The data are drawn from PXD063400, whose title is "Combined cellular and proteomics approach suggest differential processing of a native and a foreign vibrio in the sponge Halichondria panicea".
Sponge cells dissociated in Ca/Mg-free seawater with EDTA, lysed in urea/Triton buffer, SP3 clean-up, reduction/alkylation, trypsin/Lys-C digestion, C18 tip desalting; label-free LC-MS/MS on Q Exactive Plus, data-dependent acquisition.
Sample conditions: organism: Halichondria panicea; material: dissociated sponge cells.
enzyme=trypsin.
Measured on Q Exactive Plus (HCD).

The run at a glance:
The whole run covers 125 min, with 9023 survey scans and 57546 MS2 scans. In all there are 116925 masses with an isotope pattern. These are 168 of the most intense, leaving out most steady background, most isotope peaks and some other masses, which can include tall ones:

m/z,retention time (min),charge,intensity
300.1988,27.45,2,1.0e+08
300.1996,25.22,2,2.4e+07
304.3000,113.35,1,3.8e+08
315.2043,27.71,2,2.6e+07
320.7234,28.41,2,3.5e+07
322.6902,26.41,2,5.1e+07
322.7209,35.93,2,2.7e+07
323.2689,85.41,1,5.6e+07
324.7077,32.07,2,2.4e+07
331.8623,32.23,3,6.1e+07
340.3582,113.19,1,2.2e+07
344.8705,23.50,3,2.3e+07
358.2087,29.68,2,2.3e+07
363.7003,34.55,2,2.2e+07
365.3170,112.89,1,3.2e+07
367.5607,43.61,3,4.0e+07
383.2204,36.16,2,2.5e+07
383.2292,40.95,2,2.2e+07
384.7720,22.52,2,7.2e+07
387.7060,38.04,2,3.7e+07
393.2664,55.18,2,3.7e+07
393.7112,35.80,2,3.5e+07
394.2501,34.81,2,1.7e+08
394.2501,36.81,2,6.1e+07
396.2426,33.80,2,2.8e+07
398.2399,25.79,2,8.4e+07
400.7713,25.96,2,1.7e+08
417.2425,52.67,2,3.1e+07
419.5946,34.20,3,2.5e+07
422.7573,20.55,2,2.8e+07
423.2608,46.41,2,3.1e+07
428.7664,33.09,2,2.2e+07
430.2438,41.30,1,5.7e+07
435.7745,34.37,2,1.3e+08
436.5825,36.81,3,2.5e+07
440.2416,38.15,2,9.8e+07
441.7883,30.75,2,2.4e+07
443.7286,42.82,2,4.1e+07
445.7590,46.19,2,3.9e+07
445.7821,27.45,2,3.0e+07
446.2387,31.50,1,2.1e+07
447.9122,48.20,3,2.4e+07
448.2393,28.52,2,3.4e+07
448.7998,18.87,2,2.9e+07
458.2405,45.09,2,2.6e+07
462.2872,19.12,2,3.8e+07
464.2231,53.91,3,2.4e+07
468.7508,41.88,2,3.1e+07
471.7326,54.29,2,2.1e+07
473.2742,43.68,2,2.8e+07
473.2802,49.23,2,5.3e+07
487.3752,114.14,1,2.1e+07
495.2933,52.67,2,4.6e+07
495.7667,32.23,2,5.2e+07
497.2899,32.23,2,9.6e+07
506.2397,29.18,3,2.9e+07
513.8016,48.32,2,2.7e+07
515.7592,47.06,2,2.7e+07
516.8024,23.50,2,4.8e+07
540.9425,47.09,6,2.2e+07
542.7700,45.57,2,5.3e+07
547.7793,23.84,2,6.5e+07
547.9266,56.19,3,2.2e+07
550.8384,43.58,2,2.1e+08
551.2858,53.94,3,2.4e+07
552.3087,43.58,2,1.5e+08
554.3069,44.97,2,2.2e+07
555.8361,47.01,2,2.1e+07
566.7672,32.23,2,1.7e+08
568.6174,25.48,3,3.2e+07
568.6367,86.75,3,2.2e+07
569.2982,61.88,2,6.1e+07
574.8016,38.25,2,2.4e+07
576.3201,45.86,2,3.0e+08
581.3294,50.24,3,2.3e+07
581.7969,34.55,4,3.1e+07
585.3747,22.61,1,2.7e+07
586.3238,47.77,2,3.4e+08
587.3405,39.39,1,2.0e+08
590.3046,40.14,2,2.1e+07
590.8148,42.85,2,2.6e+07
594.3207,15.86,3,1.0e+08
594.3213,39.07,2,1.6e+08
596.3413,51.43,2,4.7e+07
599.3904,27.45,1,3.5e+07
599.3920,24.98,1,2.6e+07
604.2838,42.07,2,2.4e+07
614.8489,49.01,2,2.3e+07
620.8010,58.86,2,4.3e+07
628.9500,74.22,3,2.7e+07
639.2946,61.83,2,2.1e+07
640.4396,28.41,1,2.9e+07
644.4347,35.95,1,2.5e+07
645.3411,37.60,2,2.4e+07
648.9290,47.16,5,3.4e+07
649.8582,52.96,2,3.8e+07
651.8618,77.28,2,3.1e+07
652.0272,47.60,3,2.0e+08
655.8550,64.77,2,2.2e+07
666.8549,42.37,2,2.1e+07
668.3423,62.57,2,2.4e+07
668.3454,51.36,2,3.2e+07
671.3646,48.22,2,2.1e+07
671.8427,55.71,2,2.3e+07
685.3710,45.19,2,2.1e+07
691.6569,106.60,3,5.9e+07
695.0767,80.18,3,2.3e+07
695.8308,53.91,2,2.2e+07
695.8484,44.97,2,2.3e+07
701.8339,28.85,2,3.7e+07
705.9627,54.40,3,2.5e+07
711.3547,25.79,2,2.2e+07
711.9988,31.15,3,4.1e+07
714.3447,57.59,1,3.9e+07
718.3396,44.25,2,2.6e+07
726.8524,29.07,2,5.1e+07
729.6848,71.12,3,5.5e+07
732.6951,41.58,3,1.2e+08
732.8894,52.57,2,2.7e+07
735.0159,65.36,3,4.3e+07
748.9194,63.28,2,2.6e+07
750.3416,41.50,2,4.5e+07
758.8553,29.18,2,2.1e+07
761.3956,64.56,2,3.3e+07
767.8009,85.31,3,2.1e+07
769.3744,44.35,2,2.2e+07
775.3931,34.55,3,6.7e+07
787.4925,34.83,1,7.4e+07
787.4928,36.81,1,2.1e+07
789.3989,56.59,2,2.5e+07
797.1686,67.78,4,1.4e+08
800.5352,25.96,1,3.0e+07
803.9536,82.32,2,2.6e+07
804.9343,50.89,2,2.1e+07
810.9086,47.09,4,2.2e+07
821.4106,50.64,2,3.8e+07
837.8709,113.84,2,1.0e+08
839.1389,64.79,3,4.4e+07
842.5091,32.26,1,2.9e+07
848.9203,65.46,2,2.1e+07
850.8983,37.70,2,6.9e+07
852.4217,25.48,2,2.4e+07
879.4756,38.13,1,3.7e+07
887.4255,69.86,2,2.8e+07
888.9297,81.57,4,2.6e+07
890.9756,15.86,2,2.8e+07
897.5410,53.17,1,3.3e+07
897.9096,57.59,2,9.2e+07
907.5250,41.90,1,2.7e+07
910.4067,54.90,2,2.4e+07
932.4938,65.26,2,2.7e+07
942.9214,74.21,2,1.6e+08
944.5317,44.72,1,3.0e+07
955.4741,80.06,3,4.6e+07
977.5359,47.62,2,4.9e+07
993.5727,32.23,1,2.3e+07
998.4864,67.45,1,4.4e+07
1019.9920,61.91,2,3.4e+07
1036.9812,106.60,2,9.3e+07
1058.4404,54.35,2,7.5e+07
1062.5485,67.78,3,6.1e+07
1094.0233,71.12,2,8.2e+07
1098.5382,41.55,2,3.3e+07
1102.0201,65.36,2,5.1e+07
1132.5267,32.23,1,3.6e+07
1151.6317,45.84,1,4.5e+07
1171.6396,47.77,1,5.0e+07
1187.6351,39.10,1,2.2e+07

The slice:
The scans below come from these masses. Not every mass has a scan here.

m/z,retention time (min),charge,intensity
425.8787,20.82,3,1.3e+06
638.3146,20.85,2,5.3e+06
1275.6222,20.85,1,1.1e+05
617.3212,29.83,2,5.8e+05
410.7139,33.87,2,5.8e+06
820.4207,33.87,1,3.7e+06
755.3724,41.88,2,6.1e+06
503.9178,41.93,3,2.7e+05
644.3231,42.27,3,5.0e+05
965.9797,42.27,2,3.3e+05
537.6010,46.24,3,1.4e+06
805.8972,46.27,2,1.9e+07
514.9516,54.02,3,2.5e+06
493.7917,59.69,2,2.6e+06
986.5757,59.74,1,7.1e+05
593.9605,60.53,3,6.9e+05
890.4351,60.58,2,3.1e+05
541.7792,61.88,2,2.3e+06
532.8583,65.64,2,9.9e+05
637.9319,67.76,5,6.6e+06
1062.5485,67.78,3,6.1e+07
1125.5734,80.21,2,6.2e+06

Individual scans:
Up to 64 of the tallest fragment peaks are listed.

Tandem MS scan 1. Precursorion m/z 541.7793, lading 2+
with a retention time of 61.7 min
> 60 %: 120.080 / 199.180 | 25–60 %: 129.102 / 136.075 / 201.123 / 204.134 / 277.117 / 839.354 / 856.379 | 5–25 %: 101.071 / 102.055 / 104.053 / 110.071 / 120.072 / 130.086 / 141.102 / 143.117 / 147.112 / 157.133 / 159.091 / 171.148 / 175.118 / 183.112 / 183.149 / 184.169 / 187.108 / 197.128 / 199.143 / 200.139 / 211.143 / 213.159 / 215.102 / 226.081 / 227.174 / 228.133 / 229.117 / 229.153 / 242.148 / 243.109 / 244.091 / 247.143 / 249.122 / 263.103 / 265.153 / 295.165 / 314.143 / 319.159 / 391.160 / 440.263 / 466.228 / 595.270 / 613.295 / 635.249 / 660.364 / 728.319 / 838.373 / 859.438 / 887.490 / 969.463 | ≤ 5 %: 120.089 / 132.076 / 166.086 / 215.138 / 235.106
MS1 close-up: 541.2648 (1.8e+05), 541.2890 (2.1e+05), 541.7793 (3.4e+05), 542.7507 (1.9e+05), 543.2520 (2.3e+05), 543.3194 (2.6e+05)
Proposed peptides:
#1 LLQDFFDGK (confident)
Ions assigned:
101.071,immonium Q
120.080,immonium F
129.102,y1-18
130.086,y1-17
147.112,y1
187.108,y2-17
199.180,a2
204.134,y2
227.174,b2
235.106,internal-DF-28
242.148,internal-LQ
244.091,internal-QD
263.103,internal-DF
319.159,y3
391.160,internal-QDF
466.228,y4
613.295,y5
728.319,y6
838.373,y7-18
839.354,y7-17
856.379,y7
969.463,y8

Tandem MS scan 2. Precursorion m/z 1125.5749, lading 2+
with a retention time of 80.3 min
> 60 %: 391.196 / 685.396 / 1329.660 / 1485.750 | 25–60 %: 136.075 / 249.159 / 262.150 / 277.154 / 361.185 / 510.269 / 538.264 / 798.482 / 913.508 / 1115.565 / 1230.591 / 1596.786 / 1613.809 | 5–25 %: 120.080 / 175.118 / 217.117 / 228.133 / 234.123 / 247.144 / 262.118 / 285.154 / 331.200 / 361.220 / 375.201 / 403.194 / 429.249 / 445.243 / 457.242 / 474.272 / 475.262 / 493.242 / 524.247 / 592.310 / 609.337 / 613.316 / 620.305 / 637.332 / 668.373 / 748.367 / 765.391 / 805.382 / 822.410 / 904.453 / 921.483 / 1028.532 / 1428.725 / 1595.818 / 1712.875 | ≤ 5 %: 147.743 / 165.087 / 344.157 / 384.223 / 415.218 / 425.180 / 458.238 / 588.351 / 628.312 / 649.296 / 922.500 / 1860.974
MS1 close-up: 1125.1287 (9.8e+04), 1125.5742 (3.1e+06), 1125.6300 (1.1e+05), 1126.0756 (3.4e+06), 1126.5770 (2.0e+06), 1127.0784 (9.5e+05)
Proposed peptides:
#1 YLFDLLENYLSNRTFSVR (unlikely)
Ions assigned:
120.080,immonium F
136.075,immonium Y
175.118,y1
249.159,a2
277.154,b2
361.220,y3
592.310,y5-17
609.337,y5
613.316,y10-17^2+
1485.750,b12

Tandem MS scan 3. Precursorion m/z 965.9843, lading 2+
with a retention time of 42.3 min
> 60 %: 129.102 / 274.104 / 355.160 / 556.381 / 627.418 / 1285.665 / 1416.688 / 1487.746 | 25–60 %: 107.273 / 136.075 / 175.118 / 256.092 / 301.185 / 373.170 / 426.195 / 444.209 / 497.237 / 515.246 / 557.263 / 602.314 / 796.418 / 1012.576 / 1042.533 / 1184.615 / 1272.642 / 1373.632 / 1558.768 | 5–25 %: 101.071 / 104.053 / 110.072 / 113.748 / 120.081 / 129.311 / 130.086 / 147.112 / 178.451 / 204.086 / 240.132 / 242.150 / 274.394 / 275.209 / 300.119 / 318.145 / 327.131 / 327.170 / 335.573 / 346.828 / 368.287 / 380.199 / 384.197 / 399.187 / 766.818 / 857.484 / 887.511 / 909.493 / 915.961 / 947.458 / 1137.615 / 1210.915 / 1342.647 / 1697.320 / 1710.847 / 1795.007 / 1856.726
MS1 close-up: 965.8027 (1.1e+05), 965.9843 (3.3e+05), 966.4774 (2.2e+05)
Proposed peptides:
#1 NEISAMTGDGVNDAPALKK (confident)
Ions assigned:
104.053,immonium M
129.102,y1-18
130.086,y1-17
147.112,y1
240.132,internal-APA
256.092,internal-TGD-18
274.104,internal-TGD
275.209,y2
355.160,internal-DAPA
426.195,b4-18
444.209,b4
497.237,b5-18
515.246,b5
556.381,y5
627.418,y6
1012.576,y10
1184.615,y12
1285.665,y13
1487.746,y15

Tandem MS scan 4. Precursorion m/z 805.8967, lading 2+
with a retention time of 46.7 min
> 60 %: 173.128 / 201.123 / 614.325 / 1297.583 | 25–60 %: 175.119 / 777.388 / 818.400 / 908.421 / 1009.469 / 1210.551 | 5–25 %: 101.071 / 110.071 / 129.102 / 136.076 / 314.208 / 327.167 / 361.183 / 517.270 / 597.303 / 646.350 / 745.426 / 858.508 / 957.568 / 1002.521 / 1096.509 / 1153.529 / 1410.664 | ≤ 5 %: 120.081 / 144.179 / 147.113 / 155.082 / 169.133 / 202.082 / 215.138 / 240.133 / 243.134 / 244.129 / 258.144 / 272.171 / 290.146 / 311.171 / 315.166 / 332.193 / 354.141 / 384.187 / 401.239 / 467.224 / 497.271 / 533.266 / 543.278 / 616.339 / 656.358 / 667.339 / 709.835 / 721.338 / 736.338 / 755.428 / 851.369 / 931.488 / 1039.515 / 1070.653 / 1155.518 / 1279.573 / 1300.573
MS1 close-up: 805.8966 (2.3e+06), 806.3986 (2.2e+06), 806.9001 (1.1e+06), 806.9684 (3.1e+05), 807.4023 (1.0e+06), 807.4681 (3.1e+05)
Proposed peptides:
#1 TVLSGGSTM[Oxidation]FPGLGDR (confident)
Ions assigned:
120.081,immonium F
155.082,internal-PG
173.128,a2
175.119,y1
201.123,b2
202.082,internal-SGG
240.133,internal-LSG-18
258.144,internal-LSG
290.146,y2
314.208,b3
315.166,internal-LSGG
401.239,b4
497.271,b6-18
517.270,y5
597.303,y6-17
614.325,y6
908.421,y8
1009.469,y9
1096.509,y10
1153.529,y11
1210.551,y12
1279.573,y13-18
1297.583,y13
1410.664,y14

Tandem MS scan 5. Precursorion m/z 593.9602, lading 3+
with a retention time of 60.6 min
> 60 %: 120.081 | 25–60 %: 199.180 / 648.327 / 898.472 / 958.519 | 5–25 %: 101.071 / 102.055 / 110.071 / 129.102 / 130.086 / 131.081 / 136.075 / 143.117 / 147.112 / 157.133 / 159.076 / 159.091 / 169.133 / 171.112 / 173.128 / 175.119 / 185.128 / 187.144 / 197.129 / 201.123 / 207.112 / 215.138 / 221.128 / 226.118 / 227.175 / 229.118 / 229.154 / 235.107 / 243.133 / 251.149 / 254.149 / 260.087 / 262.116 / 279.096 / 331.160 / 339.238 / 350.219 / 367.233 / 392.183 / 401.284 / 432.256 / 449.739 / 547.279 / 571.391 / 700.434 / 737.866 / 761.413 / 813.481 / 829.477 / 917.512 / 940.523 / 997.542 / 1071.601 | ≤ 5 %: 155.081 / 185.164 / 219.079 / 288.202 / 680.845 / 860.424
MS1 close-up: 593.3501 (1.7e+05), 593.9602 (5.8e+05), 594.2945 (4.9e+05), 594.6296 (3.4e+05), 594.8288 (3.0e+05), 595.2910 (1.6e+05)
Proposed peptides:
#1 ASFNDTFVHITDISGR (confident)
Ions assigned:
110.071,immonium H
120.081,immonium F
131.081,a2
159.076,b2
175.119,y1
350.219,internal-VHI
432.256,y4
449.739,y8^2+
547.279,y5
648.327,y6
680.845,y12^2+
737.866,y13^2+
761.413,y7
898.472,y8
997.542,y9

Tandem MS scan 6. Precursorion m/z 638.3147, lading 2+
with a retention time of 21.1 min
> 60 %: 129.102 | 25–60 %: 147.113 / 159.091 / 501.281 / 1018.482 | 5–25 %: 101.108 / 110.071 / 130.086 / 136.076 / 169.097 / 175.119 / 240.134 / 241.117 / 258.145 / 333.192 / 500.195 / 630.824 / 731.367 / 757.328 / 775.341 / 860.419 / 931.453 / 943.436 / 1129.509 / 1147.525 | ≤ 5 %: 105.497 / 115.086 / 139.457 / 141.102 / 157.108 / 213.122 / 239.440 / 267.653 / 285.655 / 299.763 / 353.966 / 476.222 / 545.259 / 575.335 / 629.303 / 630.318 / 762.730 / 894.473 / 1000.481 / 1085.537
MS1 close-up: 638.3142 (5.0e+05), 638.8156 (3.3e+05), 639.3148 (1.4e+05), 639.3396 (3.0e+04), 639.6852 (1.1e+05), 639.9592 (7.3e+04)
Proposed peptides:
#1 KESAETEPAWK (confident)
Ions assigned:
101.108,a1
129.102,y1-18
130.086,y1-17
141.102,internal-PA-28
147.113,y1
159.091,immonium W
169.097,internal-PA
240.134,b2-18
241.117,b2-17
258.145,b2
333.192,y2
501.281,y4
545.259,b5
629.303,parent-18^2+
630.318,y5
731.367,y6
757.328,b7-18
775.341,b7
860.419,y7
931.453,y8
943.436,b9
1000.481,y9-18
1018.482,y9
1129.509,b10
1147.525,y10

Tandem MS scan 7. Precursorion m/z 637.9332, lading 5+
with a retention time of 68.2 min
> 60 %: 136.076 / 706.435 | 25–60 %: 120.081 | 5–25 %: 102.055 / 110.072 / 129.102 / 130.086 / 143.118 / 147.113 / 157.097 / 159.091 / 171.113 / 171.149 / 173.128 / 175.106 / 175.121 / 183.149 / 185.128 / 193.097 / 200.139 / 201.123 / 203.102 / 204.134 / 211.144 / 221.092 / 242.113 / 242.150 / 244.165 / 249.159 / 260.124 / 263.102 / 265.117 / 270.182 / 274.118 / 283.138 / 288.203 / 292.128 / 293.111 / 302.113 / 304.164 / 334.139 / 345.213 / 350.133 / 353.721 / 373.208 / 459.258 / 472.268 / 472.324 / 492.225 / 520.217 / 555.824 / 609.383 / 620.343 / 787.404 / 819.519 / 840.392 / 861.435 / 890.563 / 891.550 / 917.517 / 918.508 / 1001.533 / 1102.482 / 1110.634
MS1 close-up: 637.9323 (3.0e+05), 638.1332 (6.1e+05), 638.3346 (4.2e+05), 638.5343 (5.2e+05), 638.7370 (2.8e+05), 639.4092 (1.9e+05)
Proposed peptides:
#1 TTGIVFDSGDGVSHTVPIYEGYALPHAILR (probable)
Ions assigned:
102.055,immonium E
110.072,immonium H
120.081,immonium F
129.102,internal-GV-28
136.076,immonium Y
143.118,internal-GI-28
157.097,internal-GV
171.113,internal-GI
173.128,internal-TV-28
175.106,a2
175.121,y1
183.149,internal-PI-28
185.128,internal-AL
193.097,internal-GY-28
201.123,internal-TV
203.102,b2
211.144,internal-PI
221.092,internal-GY
242.113,b3-18
260.124,b3
263.102,internal-FD
265.117,internal-YE-28
270.182,internal-GIV
288.203,y2
292.128,internal-GYA
293.111,internal-YE
345.213,a4
350.133,internal-FDS
353.721,y6^2+
373.208,b4
472.324,y4
555.824,y10^2+
609.383,y5
620.343,y11^2+
706.435,y6
819.519,y7
890.563,y8
1110.634,y10

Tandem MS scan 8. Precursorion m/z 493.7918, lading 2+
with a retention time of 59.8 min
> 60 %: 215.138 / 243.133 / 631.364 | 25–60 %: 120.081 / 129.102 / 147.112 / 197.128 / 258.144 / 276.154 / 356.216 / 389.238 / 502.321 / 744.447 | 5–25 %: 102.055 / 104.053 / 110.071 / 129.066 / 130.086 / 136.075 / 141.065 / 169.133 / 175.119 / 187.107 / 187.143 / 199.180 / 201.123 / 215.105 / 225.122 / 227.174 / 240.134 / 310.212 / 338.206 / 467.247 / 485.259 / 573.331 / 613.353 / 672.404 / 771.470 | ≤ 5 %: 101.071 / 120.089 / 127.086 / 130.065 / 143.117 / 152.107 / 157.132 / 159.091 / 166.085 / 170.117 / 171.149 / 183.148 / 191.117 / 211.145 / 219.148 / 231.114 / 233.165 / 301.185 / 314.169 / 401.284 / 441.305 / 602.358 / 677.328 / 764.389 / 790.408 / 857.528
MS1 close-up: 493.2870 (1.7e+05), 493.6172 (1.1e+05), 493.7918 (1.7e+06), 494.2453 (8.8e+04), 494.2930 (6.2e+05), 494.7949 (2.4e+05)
Proposed peptides:
#1 ELIELLEK (confident)
Ions assigned:
102.055,a1
129.102,y1-18
130.086,y1-17
147.112,y1
199.180,internal-LI-28
215.138,a2
225.122,b2-18
227.174,internal-LI
243.133,b2
258.144,y2-18
276.154,y2
338.206,b3-18
356.216,b3
389.238,y3
467.247,b4-18
485.259,b4
502.321,y4
613.353,y5-18
631.364,y5
744.447,y6
857.528,y7

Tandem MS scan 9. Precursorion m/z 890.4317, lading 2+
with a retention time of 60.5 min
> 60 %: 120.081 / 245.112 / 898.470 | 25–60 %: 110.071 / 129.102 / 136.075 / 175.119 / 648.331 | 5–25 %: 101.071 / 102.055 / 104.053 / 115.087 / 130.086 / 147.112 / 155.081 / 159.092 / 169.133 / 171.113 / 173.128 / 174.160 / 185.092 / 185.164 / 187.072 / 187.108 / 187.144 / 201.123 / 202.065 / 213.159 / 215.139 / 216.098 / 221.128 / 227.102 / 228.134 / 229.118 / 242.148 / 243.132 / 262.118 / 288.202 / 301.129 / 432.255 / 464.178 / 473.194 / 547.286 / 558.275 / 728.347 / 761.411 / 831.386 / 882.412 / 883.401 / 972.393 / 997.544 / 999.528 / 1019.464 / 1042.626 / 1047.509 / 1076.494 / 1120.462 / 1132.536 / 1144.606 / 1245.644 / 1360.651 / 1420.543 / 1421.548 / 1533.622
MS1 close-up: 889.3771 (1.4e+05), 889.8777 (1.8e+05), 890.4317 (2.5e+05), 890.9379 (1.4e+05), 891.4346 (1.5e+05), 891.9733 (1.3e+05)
The same neutral mass as scan 5, in a different charge state and at about the same time. Recurring here: scan 5's y1, y4, y5, y6, y7, y8 and y9.
Proposed peptides:
#1 ASFNDTFVHITDISGR (confident)
Ions assigned:
110.071,immonium H
120.081,immonium F
175.119,y1
432.255,y4
464.178,internal-SFND
547.286,y5
648.331,y6
761.411,y7
882.412,b8
898.470,y8
997.544,y9
1019.464,b9
1132.536,b10
1144.606,y10
1245.644,y11

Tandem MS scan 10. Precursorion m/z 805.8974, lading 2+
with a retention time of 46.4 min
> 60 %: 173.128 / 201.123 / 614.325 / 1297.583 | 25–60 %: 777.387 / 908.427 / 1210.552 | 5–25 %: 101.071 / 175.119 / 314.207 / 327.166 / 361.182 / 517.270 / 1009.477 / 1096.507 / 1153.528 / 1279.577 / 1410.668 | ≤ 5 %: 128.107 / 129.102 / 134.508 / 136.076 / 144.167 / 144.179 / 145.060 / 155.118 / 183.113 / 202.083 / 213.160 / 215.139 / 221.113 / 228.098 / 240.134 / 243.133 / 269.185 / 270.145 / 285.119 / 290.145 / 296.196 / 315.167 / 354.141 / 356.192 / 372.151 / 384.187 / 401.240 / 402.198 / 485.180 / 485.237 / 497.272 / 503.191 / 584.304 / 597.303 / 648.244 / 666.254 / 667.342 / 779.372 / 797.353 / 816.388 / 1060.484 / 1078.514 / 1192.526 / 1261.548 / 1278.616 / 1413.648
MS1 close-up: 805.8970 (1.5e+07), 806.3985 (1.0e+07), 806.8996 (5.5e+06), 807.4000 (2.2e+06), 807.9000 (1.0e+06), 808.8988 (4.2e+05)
The same precursor as scan 4 and at about the same time. Recurring here: scan 4's y6, y8, y9, y10, y11, y12, y13 and y14.
Proposed peptides:
#1 TVLSGGSTM[Oxidation]FPGLGDR (probable)
#2 TVLSGGSTMFP[Oxidation]GLGDR (unlikely)
The doubt is over which residue is modified.
Ions assigned under the best match:
145.060,internal-SG
173.128,a2
175.119,y1
183.113,b2-18
201.123,b2
202.083,internal-SGG
213.160,internal-VL
290.145,y2
296.196,b3-18
314.207,b3
315.167,internal-LSGG
401.240,b4
497.272,b6-18
517.270,y5
584.304,b7-18
597.303,y6-17
614.325,y6
908.427,y8
1009.477,y9
1096.507,y10
1153.528,y11
1210.552,y12
1279.577,y13-18
1297.583,y13
1410.668,y14

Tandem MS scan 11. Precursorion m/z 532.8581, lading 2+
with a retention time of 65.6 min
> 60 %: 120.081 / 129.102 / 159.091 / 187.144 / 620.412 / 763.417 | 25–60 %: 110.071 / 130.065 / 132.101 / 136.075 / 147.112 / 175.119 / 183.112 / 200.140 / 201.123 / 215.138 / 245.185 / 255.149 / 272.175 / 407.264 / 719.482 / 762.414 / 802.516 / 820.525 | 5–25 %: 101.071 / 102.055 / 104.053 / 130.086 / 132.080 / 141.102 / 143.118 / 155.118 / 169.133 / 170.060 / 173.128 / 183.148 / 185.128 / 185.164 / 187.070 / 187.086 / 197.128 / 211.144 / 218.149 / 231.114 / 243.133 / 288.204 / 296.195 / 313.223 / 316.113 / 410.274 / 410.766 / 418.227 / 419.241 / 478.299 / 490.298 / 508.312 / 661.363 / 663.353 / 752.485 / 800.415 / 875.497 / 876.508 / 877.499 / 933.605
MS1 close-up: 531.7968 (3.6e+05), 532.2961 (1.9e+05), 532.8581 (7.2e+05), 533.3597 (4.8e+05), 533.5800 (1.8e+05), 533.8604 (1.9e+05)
Proposed peptides:
#1 KLAPPLVTLL (confident)
Ions assigned:
132.101,y1
245.185,y2
296.195,b3-17
313.223,b3
407.264,internal-PPLV
410.274,b4
410.766,b8^2+
490.298,b5-17
508.312,internal-PPLVT
620.412,b6
719.482,b7
752.485,y7
802.516,b8-18
820.525,b8
933.605,b9

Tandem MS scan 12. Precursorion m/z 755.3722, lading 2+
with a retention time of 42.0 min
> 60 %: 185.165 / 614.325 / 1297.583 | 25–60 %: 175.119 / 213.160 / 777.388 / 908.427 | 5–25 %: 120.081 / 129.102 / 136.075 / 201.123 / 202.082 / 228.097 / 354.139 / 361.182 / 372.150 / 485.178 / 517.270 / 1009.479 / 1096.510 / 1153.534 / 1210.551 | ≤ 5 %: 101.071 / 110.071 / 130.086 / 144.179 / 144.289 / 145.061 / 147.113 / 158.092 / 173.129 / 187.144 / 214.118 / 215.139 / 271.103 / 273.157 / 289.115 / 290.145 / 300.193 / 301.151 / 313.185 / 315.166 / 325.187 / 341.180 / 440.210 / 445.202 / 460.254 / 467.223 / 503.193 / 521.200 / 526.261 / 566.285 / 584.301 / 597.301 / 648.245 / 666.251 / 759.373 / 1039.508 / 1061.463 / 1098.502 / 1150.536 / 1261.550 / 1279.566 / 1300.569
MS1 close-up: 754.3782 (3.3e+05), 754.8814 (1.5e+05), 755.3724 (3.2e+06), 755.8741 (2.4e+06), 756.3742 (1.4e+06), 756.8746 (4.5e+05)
Against scan 4, this peptide measures about 101.05 Da lighter. Recurring here: that scan's y5, y6, y8, y9, y10, y11, y12 and y13. Shifted by that mass: that scan's b3 to 213.160 (b2 here), b4 to 300.193 (b3 here).
Proposed peptides:
#1 VLSGGSTM[Oxidation]FPGLGDR (probable)
Ions assigned:
120.081,immonium F
145.061,internal-SG
158.092,y1-17
173.129,internal-LS-28
175.119,y1
185.165,a2
201.123,internal-LS
202.082,internal-SGG
213.160,b2
289.115,internal-SGGS
290.145,y2
300.193,b3
315.166,internal-LSGG
325.187,internal-PGLG
440.210,internal-PGLGD
460.254,y4
517.270,y5
584.301,b7-18
597.301,y6-17
614.325,y6
908.427,y8
1009.479,y9
1096.510,y10
1153.534,y11
1210.551,y12
1279.566,y13-18
1297.583,y13

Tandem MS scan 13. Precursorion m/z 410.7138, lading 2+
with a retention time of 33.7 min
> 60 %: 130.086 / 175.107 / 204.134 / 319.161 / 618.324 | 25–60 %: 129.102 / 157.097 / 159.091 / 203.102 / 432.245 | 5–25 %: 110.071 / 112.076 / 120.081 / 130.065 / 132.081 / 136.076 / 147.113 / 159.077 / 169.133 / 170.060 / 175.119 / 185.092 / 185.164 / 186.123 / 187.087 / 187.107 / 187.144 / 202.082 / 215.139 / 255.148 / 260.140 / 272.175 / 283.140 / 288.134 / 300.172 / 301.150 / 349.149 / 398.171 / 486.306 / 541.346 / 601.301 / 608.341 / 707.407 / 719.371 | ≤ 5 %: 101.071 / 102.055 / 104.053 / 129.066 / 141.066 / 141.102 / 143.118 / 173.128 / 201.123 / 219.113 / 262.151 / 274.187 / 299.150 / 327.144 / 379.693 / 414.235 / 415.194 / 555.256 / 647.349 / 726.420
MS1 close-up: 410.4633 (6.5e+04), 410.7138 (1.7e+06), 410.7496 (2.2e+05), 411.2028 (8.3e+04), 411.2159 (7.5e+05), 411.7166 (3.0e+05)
Proposed peptides:
#1 TTWLDGK (confident)
Ions assigned:
129.102,y1-18
130.086,y1-17
147.113,y1
159.091,immonium W
175.107,a2
185.092,b2-18
186.123,y2-18
187.107,y2-17
203.102,b2
204.134,y2
260.140,internal-TW-28
272.175,internal-WL-28
288.134,internal-TW
300.172,internal-WL
301.150,y3-18
319.161,y3
414.235,y4-18
415.194,internal-WLD
432.245,y4
601.301,y5-17
618.324,y5
719.371,y6

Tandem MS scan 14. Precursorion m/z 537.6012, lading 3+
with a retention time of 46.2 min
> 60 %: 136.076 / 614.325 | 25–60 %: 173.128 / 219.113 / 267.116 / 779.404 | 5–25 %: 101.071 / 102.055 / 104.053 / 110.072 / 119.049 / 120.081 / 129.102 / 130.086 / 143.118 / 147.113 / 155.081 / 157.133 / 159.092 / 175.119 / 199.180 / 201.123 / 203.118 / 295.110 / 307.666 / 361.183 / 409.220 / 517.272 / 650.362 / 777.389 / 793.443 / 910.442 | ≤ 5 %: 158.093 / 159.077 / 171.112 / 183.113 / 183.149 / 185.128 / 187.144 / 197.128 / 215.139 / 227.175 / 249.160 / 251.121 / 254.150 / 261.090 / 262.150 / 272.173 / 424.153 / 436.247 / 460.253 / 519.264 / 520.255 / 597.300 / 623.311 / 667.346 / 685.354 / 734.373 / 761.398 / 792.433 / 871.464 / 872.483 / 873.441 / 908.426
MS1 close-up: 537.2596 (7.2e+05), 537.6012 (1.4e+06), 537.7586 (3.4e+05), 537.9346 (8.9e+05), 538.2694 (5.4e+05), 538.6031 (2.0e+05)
Same neutral mass as scan 10, at another charge and at about the same time. Shared peaks include scan 10's b2, y1, y5, y6 and y8.
Proposed peptides:
#1 TVLSGGSTM[Oxidation]FPGLGDR (probable)
Ions assigned:
104.053,immonium M
120.081,immonium F
158.093,y1-17
173.128,a2
175.119,y1
183.113,b2-18
201.123,b2
307.666,y6^2+
460.253,y4
517.272,y5
597.300,y6-17
614.325,y6
685.354,b8-18
761.398,y7
908.426,y8

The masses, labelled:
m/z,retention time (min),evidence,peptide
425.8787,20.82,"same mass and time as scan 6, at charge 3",KESAETEPAWK
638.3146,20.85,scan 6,KESAETEPAWK
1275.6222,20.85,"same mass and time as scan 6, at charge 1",KESAETEPAWK
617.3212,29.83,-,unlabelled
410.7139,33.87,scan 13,TTWLDGK
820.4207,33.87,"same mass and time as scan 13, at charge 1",TTWLDGK
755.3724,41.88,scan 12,VLSGGSTM[Oxidation]FPGLGDR
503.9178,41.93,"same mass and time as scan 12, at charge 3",VLSGGSTM[Oxidation]FPGLGDR
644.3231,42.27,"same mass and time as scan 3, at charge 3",NEISAMTGDGVNDAPALKK
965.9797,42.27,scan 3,NEISAMTGDGVNDAPALKK
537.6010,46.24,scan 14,TVLSGGSTM[Oxidation]FPGLGDR
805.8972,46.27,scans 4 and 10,TVLSGGSTM[Oxidation]FPGLGDR
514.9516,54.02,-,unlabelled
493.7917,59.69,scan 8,ELIELLEK
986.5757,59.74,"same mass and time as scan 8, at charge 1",ELIELLEK
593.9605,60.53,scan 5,ASFNDTFVHITDISGR
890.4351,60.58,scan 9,ASFNDTFVHITDISGR
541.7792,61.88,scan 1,LLQDFFDGK
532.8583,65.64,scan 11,KLAPPLVTLL
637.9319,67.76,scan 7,TTGIVFDSGDGVSHTVPIYEGYALPHAILR
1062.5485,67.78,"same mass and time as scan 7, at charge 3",TTGIVFDSGDGVSHTVPIYEGYALPHAILR
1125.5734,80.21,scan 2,YLFDLLENYLSNRTFSVR (only a guess)